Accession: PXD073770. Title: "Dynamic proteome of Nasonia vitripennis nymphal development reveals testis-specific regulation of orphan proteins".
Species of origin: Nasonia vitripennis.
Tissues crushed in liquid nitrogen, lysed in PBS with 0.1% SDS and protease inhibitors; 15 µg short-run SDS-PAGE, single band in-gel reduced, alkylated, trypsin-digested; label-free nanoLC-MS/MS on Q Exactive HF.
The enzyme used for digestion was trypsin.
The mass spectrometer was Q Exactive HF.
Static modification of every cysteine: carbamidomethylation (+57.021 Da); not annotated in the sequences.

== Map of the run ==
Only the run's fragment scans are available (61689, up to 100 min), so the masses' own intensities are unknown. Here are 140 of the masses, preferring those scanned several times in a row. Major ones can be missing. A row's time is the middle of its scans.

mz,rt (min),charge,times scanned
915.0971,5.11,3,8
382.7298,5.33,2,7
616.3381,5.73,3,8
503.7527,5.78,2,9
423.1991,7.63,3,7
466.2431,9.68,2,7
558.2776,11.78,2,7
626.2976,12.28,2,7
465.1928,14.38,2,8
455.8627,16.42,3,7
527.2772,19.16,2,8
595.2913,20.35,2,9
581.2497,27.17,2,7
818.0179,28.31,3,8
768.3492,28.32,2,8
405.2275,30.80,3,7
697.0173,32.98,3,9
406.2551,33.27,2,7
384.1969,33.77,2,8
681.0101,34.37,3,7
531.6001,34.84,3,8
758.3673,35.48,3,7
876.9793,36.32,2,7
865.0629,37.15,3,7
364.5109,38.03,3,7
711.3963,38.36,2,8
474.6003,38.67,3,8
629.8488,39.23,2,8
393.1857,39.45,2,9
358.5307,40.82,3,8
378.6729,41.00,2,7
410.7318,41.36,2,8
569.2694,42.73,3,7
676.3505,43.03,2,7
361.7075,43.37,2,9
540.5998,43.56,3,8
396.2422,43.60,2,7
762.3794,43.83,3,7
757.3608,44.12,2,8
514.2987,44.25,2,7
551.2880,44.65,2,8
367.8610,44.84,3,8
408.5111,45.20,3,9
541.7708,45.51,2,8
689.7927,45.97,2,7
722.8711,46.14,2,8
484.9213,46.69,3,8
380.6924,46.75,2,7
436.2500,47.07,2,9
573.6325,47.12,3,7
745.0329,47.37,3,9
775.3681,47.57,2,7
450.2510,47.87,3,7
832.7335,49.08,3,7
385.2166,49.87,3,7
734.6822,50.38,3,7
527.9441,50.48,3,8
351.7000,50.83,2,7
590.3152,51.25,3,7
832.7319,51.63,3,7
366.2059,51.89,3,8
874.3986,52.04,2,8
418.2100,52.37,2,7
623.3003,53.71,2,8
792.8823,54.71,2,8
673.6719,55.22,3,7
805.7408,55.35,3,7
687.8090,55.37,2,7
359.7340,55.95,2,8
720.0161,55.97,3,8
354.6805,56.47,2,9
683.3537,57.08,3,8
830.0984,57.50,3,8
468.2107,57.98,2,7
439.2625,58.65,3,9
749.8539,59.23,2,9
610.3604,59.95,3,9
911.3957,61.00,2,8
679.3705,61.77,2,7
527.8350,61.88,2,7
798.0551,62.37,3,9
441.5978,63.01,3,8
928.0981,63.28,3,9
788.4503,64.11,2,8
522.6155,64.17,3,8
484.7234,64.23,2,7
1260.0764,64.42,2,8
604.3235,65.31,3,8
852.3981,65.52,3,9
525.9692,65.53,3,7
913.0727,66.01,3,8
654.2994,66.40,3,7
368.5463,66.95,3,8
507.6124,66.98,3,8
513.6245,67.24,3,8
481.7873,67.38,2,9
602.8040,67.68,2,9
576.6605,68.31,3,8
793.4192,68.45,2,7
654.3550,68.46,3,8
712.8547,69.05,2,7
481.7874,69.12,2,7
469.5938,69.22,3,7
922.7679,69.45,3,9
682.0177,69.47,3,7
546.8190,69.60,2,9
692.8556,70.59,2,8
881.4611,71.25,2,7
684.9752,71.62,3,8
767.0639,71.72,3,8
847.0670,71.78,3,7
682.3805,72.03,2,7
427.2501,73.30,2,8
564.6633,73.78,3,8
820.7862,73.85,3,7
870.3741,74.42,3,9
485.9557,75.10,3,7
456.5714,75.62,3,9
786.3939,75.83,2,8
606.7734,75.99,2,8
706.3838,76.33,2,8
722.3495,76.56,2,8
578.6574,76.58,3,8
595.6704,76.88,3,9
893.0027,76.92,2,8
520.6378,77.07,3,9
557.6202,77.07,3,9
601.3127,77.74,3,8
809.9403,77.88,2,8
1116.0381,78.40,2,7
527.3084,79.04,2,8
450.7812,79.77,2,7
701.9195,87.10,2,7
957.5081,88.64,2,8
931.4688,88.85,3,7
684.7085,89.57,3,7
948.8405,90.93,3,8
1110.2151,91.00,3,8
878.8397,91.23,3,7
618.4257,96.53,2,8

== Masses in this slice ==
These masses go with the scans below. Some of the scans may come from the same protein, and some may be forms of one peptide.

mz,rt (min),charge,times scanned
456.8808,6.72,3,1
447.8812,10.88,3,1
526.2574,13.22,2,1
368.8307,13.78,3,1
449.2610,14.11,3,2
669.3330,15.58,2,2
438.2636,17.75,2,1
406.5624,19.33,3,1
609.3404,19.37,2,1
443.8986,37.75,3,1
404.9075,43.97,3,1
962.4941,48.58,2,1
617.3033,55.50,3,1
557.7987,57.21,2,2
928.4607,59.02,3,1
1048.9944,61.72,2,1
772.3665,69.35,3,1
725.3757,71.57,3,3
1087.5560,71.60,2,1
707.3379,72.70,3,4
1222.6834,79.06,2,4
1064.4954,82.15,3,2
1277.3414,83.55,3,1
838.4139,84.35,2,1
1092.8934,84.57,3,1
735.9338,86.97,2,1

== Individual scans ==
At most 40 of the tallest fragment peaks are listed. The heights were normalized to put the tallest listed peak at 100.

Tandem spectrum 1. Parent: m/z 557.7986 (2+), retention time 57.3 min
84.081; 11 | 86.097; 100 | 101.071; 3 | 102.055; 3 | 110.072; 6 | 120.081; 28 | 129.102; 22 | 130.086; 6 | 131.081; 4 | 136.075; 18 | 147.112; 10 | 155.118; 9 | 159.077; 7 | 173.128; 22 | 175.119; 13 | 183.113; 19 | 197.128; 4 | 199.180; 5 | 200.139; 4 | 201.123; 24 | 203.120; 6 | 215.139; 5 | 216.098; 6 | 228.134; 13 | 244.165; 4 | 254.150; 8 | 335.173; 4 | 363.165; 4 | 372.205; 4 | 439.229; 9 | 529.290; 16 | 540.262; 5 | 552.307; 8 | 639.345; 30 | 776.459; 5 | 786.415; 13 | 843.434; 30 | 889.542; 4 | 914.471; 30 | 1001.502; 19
Putative peptide: LSAGFSIYTR
Confidence: 0.99
Assigned peaks:
  175.119 y1+
  439.229 y3+
  552.307 y4+
  639.345 y5+
  786.415 y6+
  843.434 y7+
  914.471 y8+
  1001.502 y9+
  201.123 b2+
  183.113 b2-H2O+
  254.150 b3-H2O+
  173.128 a2+
  244.165 a3+
  131.081 internal SA-CO
  159.077 internal SA
  216.098 internal SAG
  363.165 internal SAGF
  86.097 imm(L/I)
  120.081 imm(F)
  136.075 imm(Y)

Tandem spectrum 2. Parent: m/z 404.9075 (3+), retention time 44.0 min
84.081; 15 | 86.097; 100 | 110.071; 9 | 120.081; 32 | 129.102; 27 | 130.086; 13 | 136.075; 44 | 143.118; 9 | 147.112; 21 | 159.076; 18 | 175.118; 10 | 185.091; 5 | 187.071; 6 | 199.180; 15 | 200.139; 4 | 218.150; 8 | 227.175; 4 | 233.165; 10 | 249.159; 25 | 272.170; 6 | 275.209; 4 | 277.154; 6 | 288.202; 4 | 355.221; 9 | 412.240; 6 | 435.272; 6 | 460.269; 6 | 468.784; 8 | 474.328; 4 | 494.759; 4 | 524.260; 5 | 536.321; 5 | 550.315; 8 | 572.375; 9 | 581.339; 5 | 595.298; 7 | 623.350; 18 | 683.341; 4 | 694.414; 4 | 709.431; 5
Putative peptide: LYLNHGIALAK
Confidence: 0.99
Assigned peaks:
  147.112 y1+
  218.150 y2+
  572.375 y6+
  709.431 y7+
  355.221 y7++
  412.240 y8++
  468.784 y9++
  550.315 y10++
  277.154 b2+
  129.102 y1-H2O+
  130.086 y1-NH3+
  200.139 y2-H2O+
  460.269 y9-NH3++
  249.159 a2+
  84.081 imm(K-NH3)
  86.097 imm(L/I)
  110.071 imm(H)
  136.075 imm(Y)

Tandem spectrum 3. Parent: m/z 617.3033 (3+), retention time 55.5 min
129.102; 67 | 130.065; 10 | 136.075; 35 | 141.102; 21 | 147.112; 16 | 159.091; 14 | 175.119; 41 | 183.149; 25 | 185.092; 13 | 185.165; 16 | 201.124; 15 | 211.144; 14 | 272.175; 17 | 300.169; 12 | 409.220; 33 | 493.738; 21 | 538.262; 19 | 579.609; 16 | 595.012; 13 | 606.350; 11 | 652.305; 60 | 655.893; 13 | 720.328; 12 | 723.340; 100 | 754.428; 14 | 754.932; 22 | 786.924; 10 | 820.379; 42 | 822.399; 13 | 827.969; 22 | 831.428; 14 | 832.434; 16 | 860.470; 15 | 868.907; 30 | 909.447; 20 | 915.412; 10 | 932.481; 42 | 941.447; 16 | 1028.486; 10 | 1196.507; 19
Putative peptide: LPSLDKDGDSVANEFSR
Confidence: 0.99
Assigned peaks:
  175.119 y1+
  409.220 y3+
  538.262 y4+
  652.305 y5+
  723.340 y6+
  822.399 y7+
  909.447 y8+
  1196.507 y11+
  720.328 y13++
  820.379 y15++
  868.907 y16++
  579.609 y16+++
  211.144 b2+
  941.447 b9+
  1028.486 b10+
  183.149 a2+
  185.092 internal PS
  201.124 internal SL

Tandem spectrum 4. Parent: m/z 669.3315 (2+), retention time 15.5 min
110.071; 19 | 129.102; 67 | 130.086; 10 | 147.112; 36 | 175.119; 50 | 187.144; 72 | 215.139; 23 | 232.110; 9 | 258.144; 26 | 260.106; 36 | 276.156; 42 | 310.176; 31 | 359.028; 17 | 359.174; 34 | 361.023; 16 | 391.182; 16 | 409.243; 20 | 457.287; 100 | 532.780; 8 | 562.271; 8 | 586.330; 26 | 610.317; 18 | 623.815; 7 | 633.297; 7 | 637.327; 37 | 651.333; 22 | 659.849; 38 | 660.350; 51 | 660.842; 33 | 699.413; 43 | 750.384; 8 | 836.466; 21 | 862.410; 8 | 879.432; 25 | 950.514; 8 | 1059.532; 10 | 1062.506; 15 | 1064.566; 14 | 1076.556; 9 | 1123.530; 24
Putative peptide: TLTNKM[+15.9949]EIDEK
Confidence: 0.99
Assigned peaks:
  147.112 y1+
  276.156 y2+
  391.182 y3+
  633.297 y5+
  1123.530 y9+
  562.271 y9++
  215.139 b2+
  1062.506 b9+
  129.102 y1-H2O+
  130.086 y1-NH3+
  258.144 y2-H2O+
  1059.532 y9-CH4SO+
  187.144 a2+

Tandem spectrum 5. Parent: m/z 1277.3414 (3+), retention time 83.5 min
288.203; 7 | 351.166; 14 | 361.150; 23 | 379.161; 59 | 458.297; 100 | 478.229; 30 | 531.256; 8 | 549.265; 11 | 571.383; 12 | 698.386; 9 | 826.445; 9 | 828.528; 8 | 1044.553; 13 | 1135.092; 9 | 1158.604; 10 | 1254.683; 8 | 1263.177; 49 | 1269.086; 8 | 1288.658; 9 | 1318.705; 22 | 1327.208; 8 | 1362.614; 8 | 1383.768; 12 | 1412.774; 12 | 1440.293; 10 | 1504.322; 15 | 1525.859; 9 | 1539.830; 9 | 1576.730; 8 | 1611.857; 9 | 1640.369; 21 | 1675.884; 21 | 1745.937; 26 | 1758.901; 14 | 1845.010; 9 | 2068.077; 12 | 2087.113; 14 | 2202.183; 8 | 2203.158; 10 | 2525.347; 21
Putative peptide: NTYVAGGSAGALLQPLLDNQVGYLNQENVEKIPLTK selected as M+2
Confidence: 0.99
Assigned peaks:
  458.297 y4+
  571.383 y5+
  828.528 y7+
  1412.774 y12+
  1525.859 y13+
  1745.937 y15+
  1845.010 y16+
  2087.113 y18+
  2525.347 y22+
  1263.177 y22++
  1327.208 y23++
  1383.768 y24++
  1440.293 y25++
  1504.322 y27++
  1539.830 y28++
  1611.857 y30++
  1640.369 y31++
  1675.884 y32++
  379.161 b3+
  478.229 b4+
  549.265 b5+
  698.386 y12-NH3++
  1254.683 y22-NH3++
  1318.705 y23-NH3++
  361.150 b3-H2O+
  531.256 b5-H2O+
  351.166 a3+

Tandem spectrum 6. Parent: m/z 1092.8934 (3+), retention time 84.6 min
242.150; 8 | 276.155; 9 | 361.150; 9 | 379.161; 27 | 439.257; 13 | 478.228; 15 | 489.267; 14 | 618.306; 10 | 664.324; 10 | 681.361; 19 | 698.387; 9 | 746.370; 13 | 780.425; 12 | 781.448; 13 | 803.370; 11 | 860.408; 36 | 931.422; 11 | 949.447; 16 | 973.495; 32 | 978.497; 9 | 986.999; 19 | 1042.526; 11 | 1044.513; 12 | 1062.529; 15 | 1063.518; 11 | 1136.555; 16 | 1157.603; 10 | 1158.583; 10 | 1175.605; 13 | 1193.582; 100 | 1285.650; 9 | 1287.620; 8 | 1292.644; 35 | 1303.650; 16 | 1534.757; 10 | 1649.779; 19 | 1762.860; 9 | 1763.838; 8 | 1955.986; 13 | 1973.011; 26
Putative peptide: NTYVAGGSAGALLQPLLDNQVGYLNQENVEK selected as M+1
Confidence: 0.99
Assigned peaks:
  276.155 y2+
  489.267 y4+
  618.306 y5+
  746.370 y6+
  860.408 y7+
  973.495 y8+
  1136.555 y9+
  1193.582 y10+
  1292.644 y11+
  1534.757 y13+
  1649.779 y14+
  1762.860 y15+
  1973.011 y17+
  986.999 y17++
  379.161 b3+
  478.228 b4+
  949.447 b11+
  1062.529 b12+
  1175.605 b13+
  1303.650 b14+
  1955.986 y17-NH3+
  978.497 y17-NH3++
  1042.526 y18-NH3++
  361.150 b3-H2O+
  803.370 b9-H2O+
  931.422 b11-H2O+
  1044.513 b12-H2O+
  1157.603 b13-H2O+
  1158.583 b13-NH3+
  1285.650 b14-H2O+
  242.150 internal LQ
  439.257 internal PLLD
  681.361 internal PLLDNQ

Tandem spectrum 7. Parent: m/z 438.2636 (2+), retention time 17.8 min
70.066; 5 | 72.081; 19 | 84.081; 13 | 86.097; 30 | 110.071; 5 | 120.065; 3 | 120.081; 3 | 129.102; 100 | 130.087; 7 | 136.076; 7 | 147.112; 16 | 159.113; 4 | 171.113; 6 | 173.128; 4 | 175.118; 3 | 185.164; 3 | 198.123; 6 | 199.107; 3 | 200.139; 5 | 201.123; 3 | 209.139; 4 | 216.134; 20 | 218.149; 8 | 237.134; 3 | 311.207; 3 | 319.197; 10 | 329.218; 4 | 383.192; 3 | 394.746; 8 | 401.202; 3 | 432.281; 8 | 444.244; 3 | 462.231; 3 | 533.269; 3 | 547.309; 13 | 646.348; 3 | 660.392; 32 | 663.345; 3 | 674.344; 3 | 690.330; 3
Putative peptide: SKLDITAK
Confidence: 0.90
Assigned peaks:
  147.112 y1+
  218.149 y2+
  319.197 y3+
  432.281 y4+
  547.309 y5+
  660.392 y6+
  394.746 y7++
  216.134 b2+
  329.218 b3+
  444.244 b4+
  129.102 y1-H2O+
  130.087 y1-NH3+
  200.139 y2-H2O+
  201.123 y2-NH3+
  198.123 b2-H2O+
  199.107 b2-NH3+
  311.207 b3-H2O+
  401.202 internal DITA
  84.081 imm(K-NH3)
  86.097 imm(L/I)

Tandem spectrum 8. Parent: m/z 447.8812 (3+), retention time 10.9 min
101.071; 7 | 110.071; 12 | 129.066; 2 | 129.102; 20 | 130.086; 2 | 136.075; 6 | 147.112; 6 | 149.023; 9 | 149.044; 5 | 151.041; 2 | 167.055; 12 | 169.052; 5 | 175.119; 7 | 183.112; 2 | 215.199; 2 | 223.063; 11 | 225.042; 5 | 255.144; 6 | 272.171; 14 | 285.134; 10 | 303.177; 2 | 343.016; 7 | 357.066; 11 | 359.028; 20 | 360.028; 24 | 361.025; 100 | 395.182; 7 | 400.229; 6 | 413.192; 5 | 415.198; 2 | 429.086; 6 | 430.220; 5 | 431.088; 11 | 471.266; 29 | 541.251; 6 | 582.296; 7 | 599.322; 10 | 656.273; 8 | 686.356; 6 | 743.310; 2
Putative peptide: HFQQDSQAQPR
Confidence: 0.99
Assigned peaks:
  175.119 y1+
  272.171 y2+
  400.229 y3+
  471.266 y4+
  599.322 y5+
  686.356 y6+
  285.134 b2+
  413.192 b3+
  541.251 b4+
  656.273 b5+
  743.310 b6+
  255.144 y2-NH3+
  582.296 y5-NH3+
  395.182 b3-H2O+
  101.071 imm(Q)
  110.071 imm(H)

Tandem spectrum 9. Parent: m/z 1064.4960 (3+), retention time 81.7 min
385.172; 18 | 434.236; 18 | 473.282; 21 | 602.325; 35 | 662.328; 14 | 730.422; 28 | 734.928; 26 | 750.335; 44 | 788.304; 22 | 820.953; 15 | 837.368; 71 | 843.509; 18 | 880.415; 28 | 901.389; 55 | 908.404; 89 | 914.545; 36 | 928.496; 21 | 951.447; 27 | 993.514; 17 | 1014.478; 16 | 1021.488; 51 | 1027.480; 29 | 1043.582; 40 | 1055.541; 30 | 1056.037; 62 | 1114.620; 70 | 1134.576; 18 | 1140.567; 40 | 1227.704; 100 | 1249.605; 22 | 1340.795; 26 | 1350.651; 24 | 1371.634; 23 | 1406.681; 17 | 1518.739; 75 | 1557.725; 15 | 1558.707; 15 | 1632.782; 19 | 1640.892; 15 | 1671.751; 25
Putative peptide: LQGHESEVFICAWNPATDLLASGSGDSTAR selected as M+2
Confidence: 0.80
Competing matches: LQGHESEVFICAWN[+0.9840]PATDLLASGSGDSTAR selected as M+1 - 0.10
Assigned peaks (first sequence):
  434.236 y4+
  750.335 y8+
  837.368 y9+
  908.404 y10+
  1021.488 y11+
  1134.576 y12+
  1249.605 y13+
  1350.651 y14+
  1518.739 y16+
  1632.782 y17+
  880.415 b8+
  1027.480 b9+
  1140.567 b10+
  1371.634 b12+
  1557.725 b13+
  1671.751 b14+
  385.172 internal PATD

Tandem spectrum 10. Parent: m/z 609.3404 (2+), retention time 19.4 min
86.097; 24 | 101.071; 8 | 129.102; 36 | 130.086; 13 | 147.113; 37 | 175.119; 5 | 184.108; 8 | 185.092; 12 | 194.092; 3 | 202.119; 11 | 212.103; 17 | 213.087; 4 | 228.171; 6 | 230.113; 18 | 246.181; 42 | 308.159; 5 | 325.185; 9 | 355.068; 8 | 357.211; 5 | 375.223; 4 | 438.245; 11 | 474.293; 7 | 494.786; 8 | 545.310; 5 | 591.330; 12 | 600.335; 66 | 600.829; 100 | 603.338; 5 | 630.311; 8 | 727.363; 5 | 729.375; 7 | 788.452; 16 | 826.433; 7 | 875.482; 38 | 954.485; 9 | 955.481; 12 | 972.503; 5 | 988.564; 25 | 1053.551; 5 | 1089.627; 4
Putative peptide: QTISGKEVEVK
Confidence: 0.99
Assigned peaks:
  147.113 y1+
  246.181 y2+
  375.223 y3+
  474.293 y4+
  603.338 y5+
  788.452 y7+
  875.482 y8+
  438.245 y8++
  988.564 y9+
  494.786 y9++
  545.310 y10++
  230.113 b2+
  972.503 b9+
  129.102 y1-H2O+
  130.086 y1-NH3+
  228.171 y2-H2O+
  357.211 y3-H2O+
  212.103 b2-H2O+
  213.087 b2-NH3+
  325.185 b3-H2O+
  727.363 b7-NH3+
  826.433 b8-NH3+
  954.485 b9-H2O+
  955.481 b9-NH3+
  1053.551 b10-H2O+
  101.071 a1+
  202.119 a2+
  600.335 precursor-H2O++
  600.829 precursor-NH3++
  86.097 imm(L/I)

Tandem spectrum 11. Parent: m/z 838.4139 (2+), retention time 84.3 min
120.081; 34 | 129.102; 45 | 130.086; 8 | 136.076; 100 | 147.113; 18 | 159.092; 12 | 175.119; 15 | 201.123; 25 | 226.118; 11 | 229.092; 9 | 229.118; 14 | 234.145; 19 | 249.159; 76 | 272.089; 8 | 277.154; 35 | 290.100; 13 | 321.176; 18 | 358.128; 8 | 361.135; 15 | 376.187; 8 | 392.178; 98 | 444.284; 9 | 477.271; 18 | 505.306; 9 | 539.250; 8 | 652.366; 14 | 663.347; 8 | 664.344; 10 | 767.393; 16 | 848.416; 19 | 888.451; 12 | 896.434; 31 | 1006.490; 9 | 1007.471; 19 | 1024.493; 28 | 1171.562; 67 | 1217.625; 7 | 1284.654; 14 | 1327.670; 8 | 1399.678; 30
Putative peptide: YLDIFQEDFLASSK
Confidence: 0.99
Assigned peaks:
  147.113 y1+
  234.145 y2+
  321.176 y3+
  652.366 y6+
  767.393 y7+
  896.434 y8+
  1024.493 y9+
  1171.562 y10+
  1284.654 y11+
  1399.678 y12+
  277.154 b2+
  392.178 b3+
  129.102 y1-H2O+
  130.086 y1-NH3+
  1006.490 y9-H2O+
  1007.471 y9-NH3+
  249.159 a2+
  201.123 internal LD-CO
  229.118 internal LD
  376.187 internal DIF
  120.081 imm(F)
  136.076 imm(Y)

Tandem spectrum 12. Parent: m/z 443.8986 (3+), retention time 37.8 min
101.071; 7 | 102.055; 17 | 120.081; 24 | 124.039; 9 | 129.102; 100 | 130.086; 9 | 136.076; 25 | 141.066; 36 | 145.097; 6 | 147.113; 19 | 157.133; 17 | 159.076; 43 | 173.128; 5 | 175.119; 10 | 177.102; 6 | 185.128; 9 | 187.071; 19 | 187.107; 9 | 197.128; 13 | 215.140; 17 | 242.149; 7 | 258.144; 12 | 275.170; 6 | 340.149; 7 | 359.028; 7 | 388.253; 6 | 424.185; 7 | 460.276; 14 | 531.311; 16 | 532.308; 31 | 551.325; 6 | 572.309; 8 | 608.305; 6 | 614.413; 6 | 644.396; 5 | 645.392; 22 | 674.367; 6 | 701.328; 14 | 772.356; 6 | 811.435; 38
Putative peptide: GEGFKPYYIQK
Confidence: 0.99
Assigned peaks:
  147.113 y1+
  275.170 y2+
  388.253 y3+
  551.325 y4+
  811.435 y6+
  572.309 y9++
  187.071 b2+
  129.102 y1-H2O+
  130.086 y1-NH3+
  258.144 y2-NH3+
  159.076 a2+
  424.185 internal PYY
  101.071 imm(Q)
  102.055 imm(E)
  120.081 imm(F)
  136.076 imm(Y)

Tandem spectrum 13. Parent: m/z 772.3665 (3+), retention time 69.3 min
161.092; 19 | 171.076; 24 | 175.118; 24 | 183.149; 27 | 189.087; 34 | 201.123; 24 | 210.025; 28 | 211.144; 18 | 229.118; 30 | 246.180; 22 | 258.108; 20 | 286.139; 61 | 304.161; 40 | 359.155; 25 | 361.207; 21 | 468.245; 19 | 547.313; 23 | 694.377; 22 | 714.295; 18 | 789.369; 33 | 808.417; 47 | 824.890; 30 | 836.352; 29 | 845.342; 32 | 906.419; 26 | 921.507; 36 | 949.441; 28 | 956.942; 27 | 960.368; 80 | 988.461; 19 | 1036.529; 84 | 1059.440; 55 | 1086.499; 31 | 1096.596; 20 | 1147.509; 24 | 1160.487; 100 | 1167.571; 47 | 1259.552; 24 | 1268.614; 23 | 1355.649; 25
Putative peptide: LDTATYAGVTAYHLASCVDER selected as M+2
Confidence: 0.99
Assigned peaks:
  175.118 y1+
  304.161 y2+
  836.352 y7+
  949.441 y8+
  1086.499 y9+
  789.369 y14++
  824.890 y15++
  906.419 y16++
  956.942 y17++
  229.118 b2+
  201.123 a2+

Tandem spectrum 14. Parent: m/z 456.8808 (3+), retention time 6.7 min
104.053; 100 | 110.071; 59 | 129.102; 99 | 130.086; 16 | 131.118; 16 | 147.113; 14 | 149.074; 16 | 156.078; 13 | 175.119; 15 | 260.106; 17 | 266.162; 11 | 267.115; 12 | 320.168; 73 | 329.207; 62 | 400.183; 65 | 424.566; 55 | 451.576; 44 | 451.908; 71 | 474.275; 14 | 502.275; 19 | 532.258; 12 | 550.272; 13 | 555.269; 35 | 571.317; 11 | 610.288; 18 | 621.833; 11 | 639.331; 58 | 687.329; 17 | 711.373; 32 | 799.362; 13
Putative peptide: MQMYKHEHHK
Confidence: 0.90
Assigned peaks:
  147.113 y1+
  550.272 y4+
  687.329 y5+
  555.269 y8++
  260.106 b2+
  129.102 y1-H2O+
  130.086 y1-NH3+
  266.162 y2-H2O+
  532.258 y4-H2O+
  610.288 y9-H2O++
  104.053 imm(M)
  110.071 imm(H)

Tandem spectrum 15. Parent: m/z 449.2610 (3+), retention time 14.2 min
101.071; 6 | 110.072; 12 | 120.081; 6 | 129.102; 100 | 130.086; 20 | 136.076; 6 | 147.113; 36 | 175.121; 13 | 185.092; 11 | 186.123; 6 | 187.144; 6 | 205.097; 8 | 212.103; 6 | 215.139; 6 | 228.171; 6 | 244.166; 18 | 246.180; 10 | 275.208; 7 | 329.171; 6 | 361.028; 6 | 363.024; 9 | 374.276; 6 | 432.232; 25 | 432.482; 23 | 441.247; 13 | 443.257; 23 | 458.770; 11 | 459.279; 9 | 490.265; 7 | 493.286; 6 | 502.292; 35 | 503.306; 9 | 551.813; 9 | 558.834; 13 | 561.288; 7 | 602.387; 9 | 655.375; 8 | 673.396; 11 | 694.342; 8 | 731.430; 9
Against scan 10, the neutral mass is about 128.09 Da heavier. Shared peaks include scan 10's y1+. Shifted by that mass, divided by the ion's charge: that scan's y2+ to 374.276 (y3+ here), y4+ to 602.387 (y5+ here), y5+ to 731.430 (y6+ here), y8++ to 502.292 (y9++ here), y9++ to 558.834 (y10++ here).
Putative peptide: QTISGKEVEVKK
Confidence: 0.99
Assigned peaks:
  147.113 y1+
  275.208 y2+
  374.276 y3+
  602.387 y5+
  731.430 y6+
  502.292 y9++
  558.834 y10++
  129.102 y1-H2O+
  130.086 y1-NH3+
  493.286 y9-H2O++
  212.103 b2-H2O+
  101.071 a1+
  443.257 precursor-H2O+++

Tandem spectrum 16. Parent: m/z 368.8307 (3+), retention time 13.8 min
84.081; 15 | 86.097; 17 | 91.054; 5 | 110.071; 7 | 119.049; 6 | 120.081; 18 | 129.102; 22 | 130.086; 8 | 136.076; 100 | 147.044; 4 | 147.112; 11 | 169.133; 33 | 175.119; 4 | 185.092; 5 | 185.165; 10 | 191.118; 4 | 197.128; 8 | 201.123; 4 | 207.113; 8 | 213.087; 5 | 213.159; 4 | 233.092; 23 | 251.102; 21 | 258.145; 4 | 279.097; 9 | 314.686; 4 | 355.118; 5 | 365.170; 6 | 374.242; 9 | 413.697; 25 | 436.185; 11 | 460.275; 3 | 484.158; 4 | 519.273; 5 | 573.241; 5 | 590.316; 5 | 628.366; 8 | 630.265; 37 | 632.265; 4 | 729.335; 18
Putative peptide: YDPVGHCEK
Confidence: 0.99
Assigned peaks:
  147.112 y1+
  436.185 y3+
  573.241 y4+
  630.265 y5+
  729.335 y6+
  365.170 y6++
  413.697 y7++
  279.097 b2+
  129.102 y1-H2O+
  130.086 y1-NH3+
  258.145 y2-H2O+
  251.102 a2+
  169.133 internal PV-CO
  185.092 internal DP-CO
  197.128 internal PV
  213.087 internal DP
  355.118 internal GHC
  484.158 internal GHCE
  84.081 imm(K-NH3)
  110.071 imm(H)
  136.076 imm(Y)

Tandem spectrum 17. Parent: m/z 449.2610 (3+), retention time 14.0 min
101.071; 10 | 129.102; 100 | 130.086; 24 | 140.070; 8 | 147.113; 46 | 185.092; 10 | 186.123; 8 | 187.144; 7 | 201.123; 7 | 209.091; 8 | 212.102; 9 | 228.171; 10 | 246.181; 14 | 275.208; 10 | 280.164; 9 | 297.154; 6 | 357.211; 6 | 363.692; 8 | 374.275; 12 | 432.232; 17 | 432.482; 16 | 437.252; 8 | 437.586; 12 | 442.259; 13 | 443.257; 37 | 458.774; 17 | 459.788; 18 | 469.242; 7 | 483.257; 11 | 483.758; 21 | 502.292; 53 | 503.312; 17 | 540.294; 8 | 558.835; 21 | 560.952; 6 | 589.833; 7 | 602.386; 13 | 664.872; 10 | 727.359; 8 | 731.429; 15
Same precursor as scan 15 and at about the same time. The peaks in common include that scan's y1+, y2+, y3+, y5+, y6+, y9++ and y10++.
Putative peptide: QTISGKEVEVKK
Confidence: 0.99
Assigned peaks:
  147.113 y1+
  275.208 y2+
  374.275 y3+
  602.386 y5+
  731.429 y6+
  458.774 y8++
  502.292 y9++
  558.835 y10++
  129.102 y1-H2O+
  130.086 y1-NH3+
  357.211 y6-H2O++
  212.102 b2-H2O+
  469.242 b5-H2O+
  727.359 b7-NH3+
  363.692 b7-H2O++
  101.071 a1+
  443.257 precursor-H2O+++
  186.123 internal GK
  201.123 internal IS
  228.171 internal VK

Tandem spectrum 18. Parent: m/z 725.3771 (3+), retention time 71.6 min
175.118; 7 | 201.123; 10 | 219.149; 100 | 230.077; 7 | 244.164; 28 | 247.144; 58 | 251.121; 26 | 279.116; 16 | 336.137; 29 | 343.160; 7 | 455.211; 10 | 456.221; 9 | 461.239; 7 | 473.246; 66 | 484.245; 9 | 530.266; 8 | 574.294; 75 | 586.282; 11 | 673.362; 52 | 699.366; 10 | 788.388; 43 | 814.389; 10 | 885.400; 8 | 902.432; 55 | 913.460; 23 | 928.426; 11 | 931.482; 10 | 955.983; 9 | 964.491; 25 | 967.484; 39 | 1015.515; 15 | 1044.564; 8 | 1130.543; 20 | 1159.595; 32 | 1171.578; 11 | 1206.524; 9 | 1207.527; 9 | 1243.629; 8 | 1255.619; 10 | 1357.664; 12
Putative peptide: FVVDLDKNIDINDVTPNSR
Confidence: 0.99
Assigned peaks:
  175.118 y1+
  473.246 y4+
  574.294 y5+
  673.362 y6+
  788.388 y7+
  902.432 y8+
  1015.515 y9+
  1130.543 y10+
  1243.629 y11+
  1357.664 y12+
  964.491 y17++
  247.144 b2+
  461.239 b4+
  931.482 b8+
  1044.564 b9+
  1159.595 b10+
  456.221 y4-NH3+
  885.400 y8-NH3+
  955.983 y17-NH3++
  219.149 a2+
  201.123 internal VT
  230.077 internal ND
  343.160 internal NID

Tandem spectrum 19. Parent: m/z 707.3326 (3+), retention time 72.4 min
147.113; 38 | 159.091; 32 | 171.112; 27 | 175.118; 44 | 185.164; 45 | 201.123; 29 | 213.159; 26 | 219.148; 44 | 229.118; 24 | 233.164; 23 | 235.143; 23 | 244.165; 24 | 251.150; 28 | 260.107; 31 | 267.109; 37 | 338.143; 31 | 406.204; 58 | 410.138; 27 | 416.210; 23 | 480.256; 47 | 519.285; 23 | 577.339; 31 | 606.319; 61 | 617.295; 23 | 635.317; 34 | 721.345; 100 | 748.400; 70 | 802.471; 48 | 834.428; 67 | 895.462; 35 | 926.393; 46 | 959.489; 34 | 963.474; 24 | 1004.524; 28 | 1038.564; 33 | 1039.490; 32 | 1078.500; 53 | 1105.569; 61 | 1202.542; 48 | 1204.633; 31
Putative peptide: EHAPSIIFM[+15.9949]DEIDSIGSSR
Confidence: 0.90
Assigned peaks:
  175.118 y1+
  406.204 y4+
  519.285 y5+
  606.319 y6+
  721.345 y7+
  834.428 y8+
  963.474 y9+
  1078.500 y10+
  267.109 b2+
  338.143 b3+
  635.317 b6+
  748.400 b7+
  895.462 b8+
  617.295 b6-H2O+
  171.112 internal IG
  201.123 internal SI
  229.118 internal ID
  410.138 internal FM[+15.9949]D

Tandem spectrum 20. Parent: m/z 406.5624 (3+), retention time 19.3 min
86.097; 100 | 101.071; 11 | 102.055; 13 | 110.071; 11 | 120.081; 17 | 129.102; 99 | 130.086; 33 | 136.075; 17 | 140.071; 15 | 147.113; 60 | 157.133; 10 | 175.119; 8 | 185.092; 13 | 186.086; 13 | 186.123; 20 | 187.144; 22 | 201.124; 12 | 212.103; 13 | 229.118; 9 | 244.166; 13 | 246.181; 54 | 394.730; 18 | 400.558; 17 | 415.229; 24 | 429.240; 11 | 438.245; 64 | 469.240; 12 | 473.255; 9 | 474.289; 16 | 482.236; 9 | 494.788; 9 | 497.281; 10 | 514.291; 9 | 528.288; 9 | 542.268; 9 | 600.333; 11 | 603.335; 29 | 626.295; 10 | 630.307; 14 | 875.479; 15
The same neutral mass as scan 10, in a different charge state and at about the same time. Recurring here: that scan's y1+, y2+, y4+, y5+, y8+, y8++ and y9++.
Putative peptide: QTISGKEVEVK
Confidence: 0.99
Assigned peaks:
  147.113 y1+
  246.181 y2+
  474.289 y4+
  603.335 y5+
  394.730 y7++
  875.479 y8+
  438.245 y8++
  494.788 y9++
  129.102 y1-H2O+
  130.086 y1-NH3+
  429.240 y8-H2O++
  212.103 b2-H2O+
  469.240 b5-H2O+
  101.071 a1+
  400.558 precursor-H2O+++
  186.123 internal GK
  201.124 internal IS
  229.118 internal EV
  86.097 imm(L/I)
  102.055 imm(E)

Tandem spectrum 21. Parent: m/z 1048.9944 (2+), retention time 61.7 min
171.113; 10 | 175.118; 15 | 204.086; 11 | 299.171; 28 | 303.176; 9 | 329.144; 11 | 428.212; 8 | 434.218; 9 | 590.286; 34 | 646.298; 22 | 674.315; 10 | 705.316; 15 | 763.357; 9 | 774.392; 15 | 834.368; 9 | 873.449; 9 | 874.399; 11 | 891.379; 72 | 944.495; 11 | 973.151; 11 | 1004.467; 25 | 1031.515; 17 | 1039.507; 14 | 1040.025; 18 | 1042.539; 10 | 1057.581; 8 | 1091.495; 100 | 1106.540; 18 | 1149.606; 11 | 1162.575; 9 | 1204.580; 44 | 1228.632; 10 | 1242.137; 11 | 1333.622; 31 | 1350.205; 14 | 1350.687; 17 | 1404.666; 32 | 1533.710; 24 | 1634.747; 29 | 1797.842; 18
Putative peptide: GLQYTEAEISIGEDGTEQR selected as M+1
Confidence: 0.99
Assigned peaks:
  175.118 y1+
  303.176 y2+
  590.286 y5+
  705.316 y6+
  834.368 y7+
  891.379 y8+
  1004.467 y9+
  1091.495 y10+
  1204.580 y11+
  1333.622 y12+
  1404.666 y13+
  1533.710 y14+
  1634.747 y15+
  171.113 b2+
  299.171 b3+
  763.357 b7+
  674.315 b6-H2O+
  874.399 b8-H2O+

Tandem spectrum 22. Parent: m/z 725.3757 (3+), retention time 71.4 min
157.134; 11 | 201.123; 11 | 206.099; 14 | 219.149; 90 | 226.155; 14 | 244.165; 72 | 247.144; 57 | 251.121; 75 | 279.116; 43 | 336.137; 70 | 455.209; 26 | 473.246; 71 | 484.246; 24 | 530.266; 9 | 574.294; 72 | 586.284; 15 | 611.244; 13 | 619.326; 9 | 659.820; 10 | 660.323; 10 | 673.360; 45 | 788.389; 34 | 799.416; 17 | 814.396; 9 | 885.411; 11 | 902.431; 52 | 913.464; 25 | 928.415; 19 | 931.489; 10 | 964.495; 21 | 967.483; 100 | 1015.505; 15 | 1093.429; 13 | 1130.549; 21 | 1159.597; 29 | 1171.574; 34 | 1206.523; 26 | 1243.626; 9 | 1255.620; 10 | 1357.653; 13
Same precursor as scan 18 and at about the same time. The peaks in common include that scan's y4+, y5+, y6+, y7+, y8+, y10+, y11+ and y17++.
Putative peptide: FVVDLDKNIDINDVTPNSR
Confidence: 0.99
Assigned peaks:
  473.246 y4+
  574.294 y5+
  673.360 y6+
  788.389 y7+
  902.431 y8+
  1130.549 y10+
  1243.626 y11+
  964.495 y17++
  247.144 b2+
  931.489 b8+
  1159.597 b10+
  885.411 y8-NH3+
  219.149 a2+
  201.123 internal VT

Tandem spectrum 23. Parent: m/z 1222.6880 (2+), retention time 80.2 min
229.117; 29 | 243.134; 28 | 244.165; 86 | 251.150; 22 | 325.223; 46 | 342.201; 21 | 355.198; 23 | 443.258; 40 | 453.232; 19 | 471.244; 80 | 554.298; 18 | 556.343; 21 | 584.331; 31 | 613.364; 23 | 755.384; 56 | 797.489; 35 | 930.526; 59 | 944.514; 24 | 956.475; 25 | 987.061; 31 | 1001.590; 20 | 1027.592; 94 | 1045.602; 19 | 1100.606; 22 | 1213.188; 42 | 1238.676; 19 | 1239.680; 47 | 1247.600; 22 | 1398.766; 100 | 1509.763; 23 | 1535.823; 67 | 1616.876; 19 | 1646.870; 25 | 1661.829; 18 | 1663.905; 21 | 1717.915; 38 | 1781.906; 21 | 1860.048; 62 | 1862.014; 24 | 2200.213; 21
Putative peptide: EVIELPVKHPELFDALGIAQPK selected as M+1
Confidence: 0.99
Assigned peaks:
  244.165 y2+
  443.258 y4+
  556.343 y5+
  613.364 y6+
  797.489 y8+
  1398.766 y13+
  1535.823 y14+
  1663.905 y15+
  1860.048 y17+
  930.526 y17++
  987.061 y18++
  229.117 b2+
  342.201 b3+
  471.244 b4+
  584.331 b5+
  1045.602 b9+
  1646.870 b14+
  1717.915 b15+
  944.514 b17++
  2200.213 b20+
  1100.606 b20++
  355.198 y3-NH3+
  453.232 b4-H2O+
  1027.592 b9-H2O+
  1213.188 precursor-H2O++
  243.134 internal IE
  325.223 internal PVK

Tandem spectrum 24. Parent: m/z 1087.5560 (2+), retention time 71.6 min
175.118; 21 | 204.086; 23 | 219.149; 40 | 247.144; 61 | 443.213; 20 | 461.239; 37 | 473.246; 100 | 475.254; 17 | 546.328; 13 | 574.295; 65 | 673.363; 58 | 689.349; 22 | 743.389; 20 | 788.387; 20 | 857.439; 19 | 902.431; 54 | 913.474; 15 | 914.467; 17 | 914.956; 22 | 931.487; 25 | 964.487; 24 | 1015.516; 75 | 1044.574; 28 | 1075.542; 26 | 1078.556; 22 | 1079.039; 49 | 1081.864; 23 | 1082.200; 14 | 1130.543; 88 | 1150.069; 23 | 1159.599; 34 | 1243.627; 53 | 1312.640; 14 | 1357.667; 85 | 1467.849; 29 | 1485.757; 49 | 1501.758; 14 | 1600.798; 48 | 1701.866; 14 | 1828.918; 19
Same neutral mass as scan 22, at another charge and at about the same time. Shared peaks include that scan's y4+, y5+, y6+, y7+, y8+, y10+, y11+ and y17++.
Putative peptide: FVVDLDKNIDINDVTPNSR
Confidence: 0.99
Assigned peaks:
  175.118 y1+
  473.246 y4+
  574.295 y5+
  673.363 y6+
  788.387 y7+
  902.431 y8+
  1015.516 y9+
  1130.543 y10+
  1243.627 y11+
  1357.667 y12+
  1485.757 y13+
  743.389 y13++
  857.439 y15++
  1828.918 y16+
  914.956 y16++
  964.487 y17++
  247.144 b2+
  461.239 b4+
  689.349 b6+
  931.487 b8+
  1044.574 b9+
  1159.599 b10+
  1501.758 b13+
  1701.866 b15+
  913.474 b8-H2O+
  914.467 b8-NH3+
  219.149 a2+
  1078.556 precursor-H2O++
  1079.039 precursor-NH3++
  443.213 internal VDLD

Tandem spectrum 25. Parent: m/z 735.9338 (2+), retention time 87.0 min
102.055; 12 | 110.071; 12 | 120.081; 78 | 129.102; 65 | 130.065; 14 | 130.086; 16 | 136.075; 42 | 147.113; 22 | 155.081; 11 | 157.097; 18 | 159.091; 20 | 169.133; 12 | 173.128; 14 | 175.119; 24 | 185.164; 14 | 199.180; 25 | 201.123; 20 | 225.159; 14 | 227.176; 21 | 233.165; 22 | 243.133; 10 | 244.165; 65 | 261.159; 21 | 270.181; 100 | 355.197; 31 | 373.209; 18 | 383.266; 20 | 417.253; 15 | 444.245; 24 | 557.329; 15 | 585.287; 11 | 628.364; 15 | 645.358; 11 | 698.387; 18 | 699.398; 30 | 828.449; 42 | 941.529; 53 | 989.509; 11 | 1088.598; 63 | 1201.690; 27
Putative peptide: GVILFLEAAIAEPK
Confidence: 0.99
Assigned peaks:
  147.113 y1+
  244.165 y2+
  373.209 y3+
  444.245 y4+
  557.329 y5+
  628.364 y6+
  699.398 y7+
  828.449 y8+
  941.529 y9+
  1088.598 y10+
  1201.690 y11+
  157.097 b2+
  270.181 b3+
  383.266 b4+
  130.086 y1-NH3+
  355.197 y3-H2O+
  129.102 a2+
  199.180 internal IL-CO
  227.176 internal IL
  233.165 internal LF-CO
  243.133 internal LE
  261.159 internal LF
  102.055 imm(E)
  120.081 imm(F)

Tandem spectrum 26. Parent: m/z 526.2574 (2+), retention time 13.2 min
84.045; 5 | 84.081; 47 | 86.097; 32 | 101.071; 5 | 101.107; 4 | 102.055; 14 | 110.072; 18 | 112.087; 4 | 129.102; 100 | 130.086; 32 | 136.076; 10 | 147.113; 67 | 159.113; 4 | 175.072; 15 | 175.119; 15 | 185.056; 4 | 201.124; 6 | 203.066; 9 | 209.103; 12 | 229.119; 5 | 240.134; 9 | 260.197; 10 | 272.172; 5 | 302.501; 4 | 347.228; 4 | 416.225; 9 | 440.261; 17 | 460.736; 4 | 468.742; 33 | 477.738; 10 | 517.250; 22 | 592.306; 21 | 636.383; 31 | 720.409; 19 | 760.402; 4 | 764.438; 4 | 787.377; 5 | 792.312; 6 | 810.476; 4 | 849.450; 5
Putative peptide: DSEKNMSIK
Confidence: 0.99
Assigned peaks:
  147.113 y1+
  260.197 y2+
  347.228 y3+
  592.306 y5+
  720.409 y6+
  849.450 y7+
  468.742 y8++
  203.066 b2+
  792.312 b7+
  129.102 y1-H2O+
  130.086 y1-NH3+
  416.225 y7-H2O++
  185.056 b2-H2O+
  175.072 a2+
  517.250 precursor-H2O++
  201.124 internal SI
  84.045 imm(E-H2O)
  84.081 imm(K-NH3)
  86.097 imm(L/I)
  101.107 imm(K)
  102.055 imm(E)

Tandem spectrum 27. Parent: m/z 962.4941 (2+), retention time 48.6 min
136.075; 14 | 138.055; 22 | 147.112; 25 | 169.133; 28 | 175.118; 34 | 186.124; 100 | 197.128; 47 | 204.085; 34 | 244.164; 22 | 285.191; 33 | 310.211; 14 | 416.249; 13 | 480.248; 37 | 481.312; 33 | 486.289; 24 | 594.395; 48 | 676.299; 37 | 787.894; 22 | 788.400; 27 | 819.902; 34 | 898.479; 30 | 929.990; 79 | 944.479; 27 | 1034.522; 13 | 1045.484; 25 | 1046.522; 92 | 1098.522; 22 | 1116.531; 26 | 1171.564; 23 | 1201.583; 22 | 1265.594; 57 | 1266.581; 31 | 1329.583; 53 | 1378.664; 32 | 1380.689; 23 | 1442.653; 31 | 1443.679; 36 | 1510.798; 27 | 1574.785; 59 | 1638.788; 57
Putative peptide: unknown

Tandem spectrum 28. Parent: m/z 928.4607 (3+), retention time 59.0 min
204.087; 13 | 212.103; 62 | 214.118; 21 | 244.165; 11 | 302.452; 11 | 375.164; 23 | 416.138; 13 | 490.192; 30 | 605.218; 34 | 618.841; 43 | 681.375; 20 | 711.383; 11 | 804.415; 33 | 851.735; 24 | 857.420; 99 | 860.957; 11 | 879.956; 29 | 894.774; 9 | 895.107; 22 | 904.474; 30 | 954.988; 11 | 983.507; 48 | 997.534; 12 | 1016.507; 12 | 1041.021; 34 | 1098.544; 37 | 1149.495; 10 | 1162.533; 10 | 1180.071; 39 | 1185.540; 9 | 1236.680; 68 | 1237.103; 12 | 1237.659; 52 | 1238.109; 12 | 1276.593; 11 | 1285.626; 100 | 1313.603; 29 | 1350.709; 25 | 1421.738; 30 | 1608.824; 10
Putative peptide: NVPNYDDGTSLWANPAANQRPIQGGK
Confidence: 0.90
Assigned peaks:
  997.534 y9+
  1236.680 y12+
  618.841 y12++
  1350.709 y13+
  1421.738 y14+
  711.383 y14++
  804.415 y15++
  860.957 y16++
  904.474 y17++
  954.988 y18++
  983.507 y19++
  1041.021 y20++
  1098.544 y21++
  1180.071 y22++
  1237.103 y23++
  1285.626 y24++
  214.118 b2+
  1276.593 y24-H2O++
  212.103 internal PN
  375.164 internal PNY
  490.192 internal PNYD
  605.218 internal PNYDD

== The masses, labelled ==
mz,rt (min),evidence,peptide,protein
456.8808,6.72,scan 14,MQMYKHEHHK,Proteasome subunit beta type-1 (A0A7M7GFD8)
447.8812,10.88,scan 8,HFQQDSQAQPR,RRM domain-containing protein (A0A7M7LRB5)
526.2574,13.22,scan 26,DSEKNMSIK,26S proteasome regulatory subunit 8 (A0A7M7G9G9)
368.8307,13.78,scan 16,YDPVGHCEK,Proteasome subunit beta type-1 (A0A7M7GFD8)
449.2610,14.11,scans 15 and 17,QTISGKEVEVKK,RRM domain-containing protein (A0A7M7LRB5)
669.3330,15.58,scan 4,TLTNKM[+15.9949]EIDEK,26S proteasome regulatory subunit 8 (A0A7M7G9G9)
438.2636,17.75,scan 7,SKLDITAK,-
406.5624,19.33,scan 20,QTISGKEVEVK,RRM domain-containing protein (A0A7M7LRB5)
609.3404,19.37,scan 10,QTISGKEVEVK,RRM domain-containing protein (A0A7M7LRB5)
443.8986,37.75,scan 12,GEGFKPYYIQK,26S proteasome regulatory subunit 8 (A0A7M7G9G9)
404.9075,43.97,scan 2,LYLNHGIALAK,Gawky (A0A7M7PZ77)
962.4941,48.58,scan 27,unassigned,-
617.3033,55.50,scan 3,LPSLDKDGDSVANEFSR,Gawky (A0A7M7PZ77)
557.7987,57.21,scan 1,LSAGFSIYTR,Proteasome subunit beta type-1 (A0A7M7GFD8)
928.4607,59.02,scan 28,NVPNYDDGTSLWANPAANQRPIQGGK,Gawky (A0A7M7PZ77)
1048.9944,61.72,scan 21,GLQYTEAEISIGEDGTEQR selected as M+1,F-box-like/WD repeat-containing protein TBL1XR1 (A0A7M7GEI2)
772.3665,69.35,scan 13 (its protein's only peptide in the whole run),LDTATYAGVTAYHLASCVDER selected as M+2,RHD domain-containing protein (A0A7M7QEE1) (rests on one peptide)
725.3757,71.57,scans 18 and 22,FVVDLDKNIDINDVTPNSR,26S proteasome regulatory subunit 8 (A0A7M7G9G9)
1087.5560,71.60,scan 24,FVVDLDKNIDINDVTPNSR,26S proteasome regulatory subunit 8 (A0A7M7G9G9)
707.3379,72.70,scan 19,EHAPSIIFM[+15.9949]DEIDSIGSSR,26S proteasome regulatory subunit 8 (A0A7M7G9G9)
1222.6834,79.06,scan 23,EVIELPVKHPELFDALGIAQPK selected as M+1,26S proteasome regulatory subunit 8 (A0A7M7G9G9)
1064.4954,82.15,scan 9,LQGHESEVFICAWNPATDLLASGSGDSTAR selected as M+2 (uncertain),F-box-like/WD repeat-containing protein TBL1XR1 (A0A7M7GEI2)
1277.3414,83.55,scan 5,NTYVAGGSAGALLQPLLDNQVGYLNQENVEKIPLTK selected as M+2,Proteasome subunit beta type-1 (A0A7M7GFD8)
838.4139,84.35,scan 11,YLDIFQEDFLASSK,CRAL-TRIO domain-containing protein (A0A7M7QIU5)
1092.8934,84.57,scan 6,NTYVAGGSAGALLQPLLDNQVGYLNQENVEK selected as M+1,Proteasome subunit beta type-1 (A0A7M7GFD8)
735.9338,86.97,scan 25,GVILFLEAAIAEPK,CRAL-TRIO domain-containing protein (A0A7M7QIU5)

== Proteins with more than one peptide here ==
- Scans 1, 5, 6, 14 and 16: 5 peptides of Proteasome subunit beta type-1 (100121041, A0A7M7GFD8). These scans cover residues 52-61, 95-104 and 147-191 of its 236 residues.
- Scans 2, 3 and 28: 3 peptides of Gawky (A0A7M7PZ77). These scans cover residues 1282-1307, 1773-1789 and 2062-2072 of its 2204 residues.
- Scans 4, 12, 18, 19, 22, 23, 24 and 26: 6 peptides of 26S proteasome regulatory subunit 8 (100114873, A0A7M7G9G9). These scans cover residues 2-12, 16-26, 94-112, 162-183, 239-257 and 393-401 of its 405 residues.
- Scans 8, 10, 15, 17 and 20: 3 peptides of RRM domain-containing protein (100120768, A0A7M7LRB5). These scans cover residues 199-210 and 334-344 of its 358 residues.
- Scans 9 and 21: 2 peptides of F-box-like/WD repeat-containing protein TBL1XR1 (100113703, A0A7M7GEI2). These scans cover residues 56-74 and 161-190 of its 510 residues.
- Scans 11 and 25: 2 peptides of CRAL-TRIO domain-containing protein (100122597, A0A7M7QIU5). These scans cover residues 198-211 and 326-339 of its 348 residues.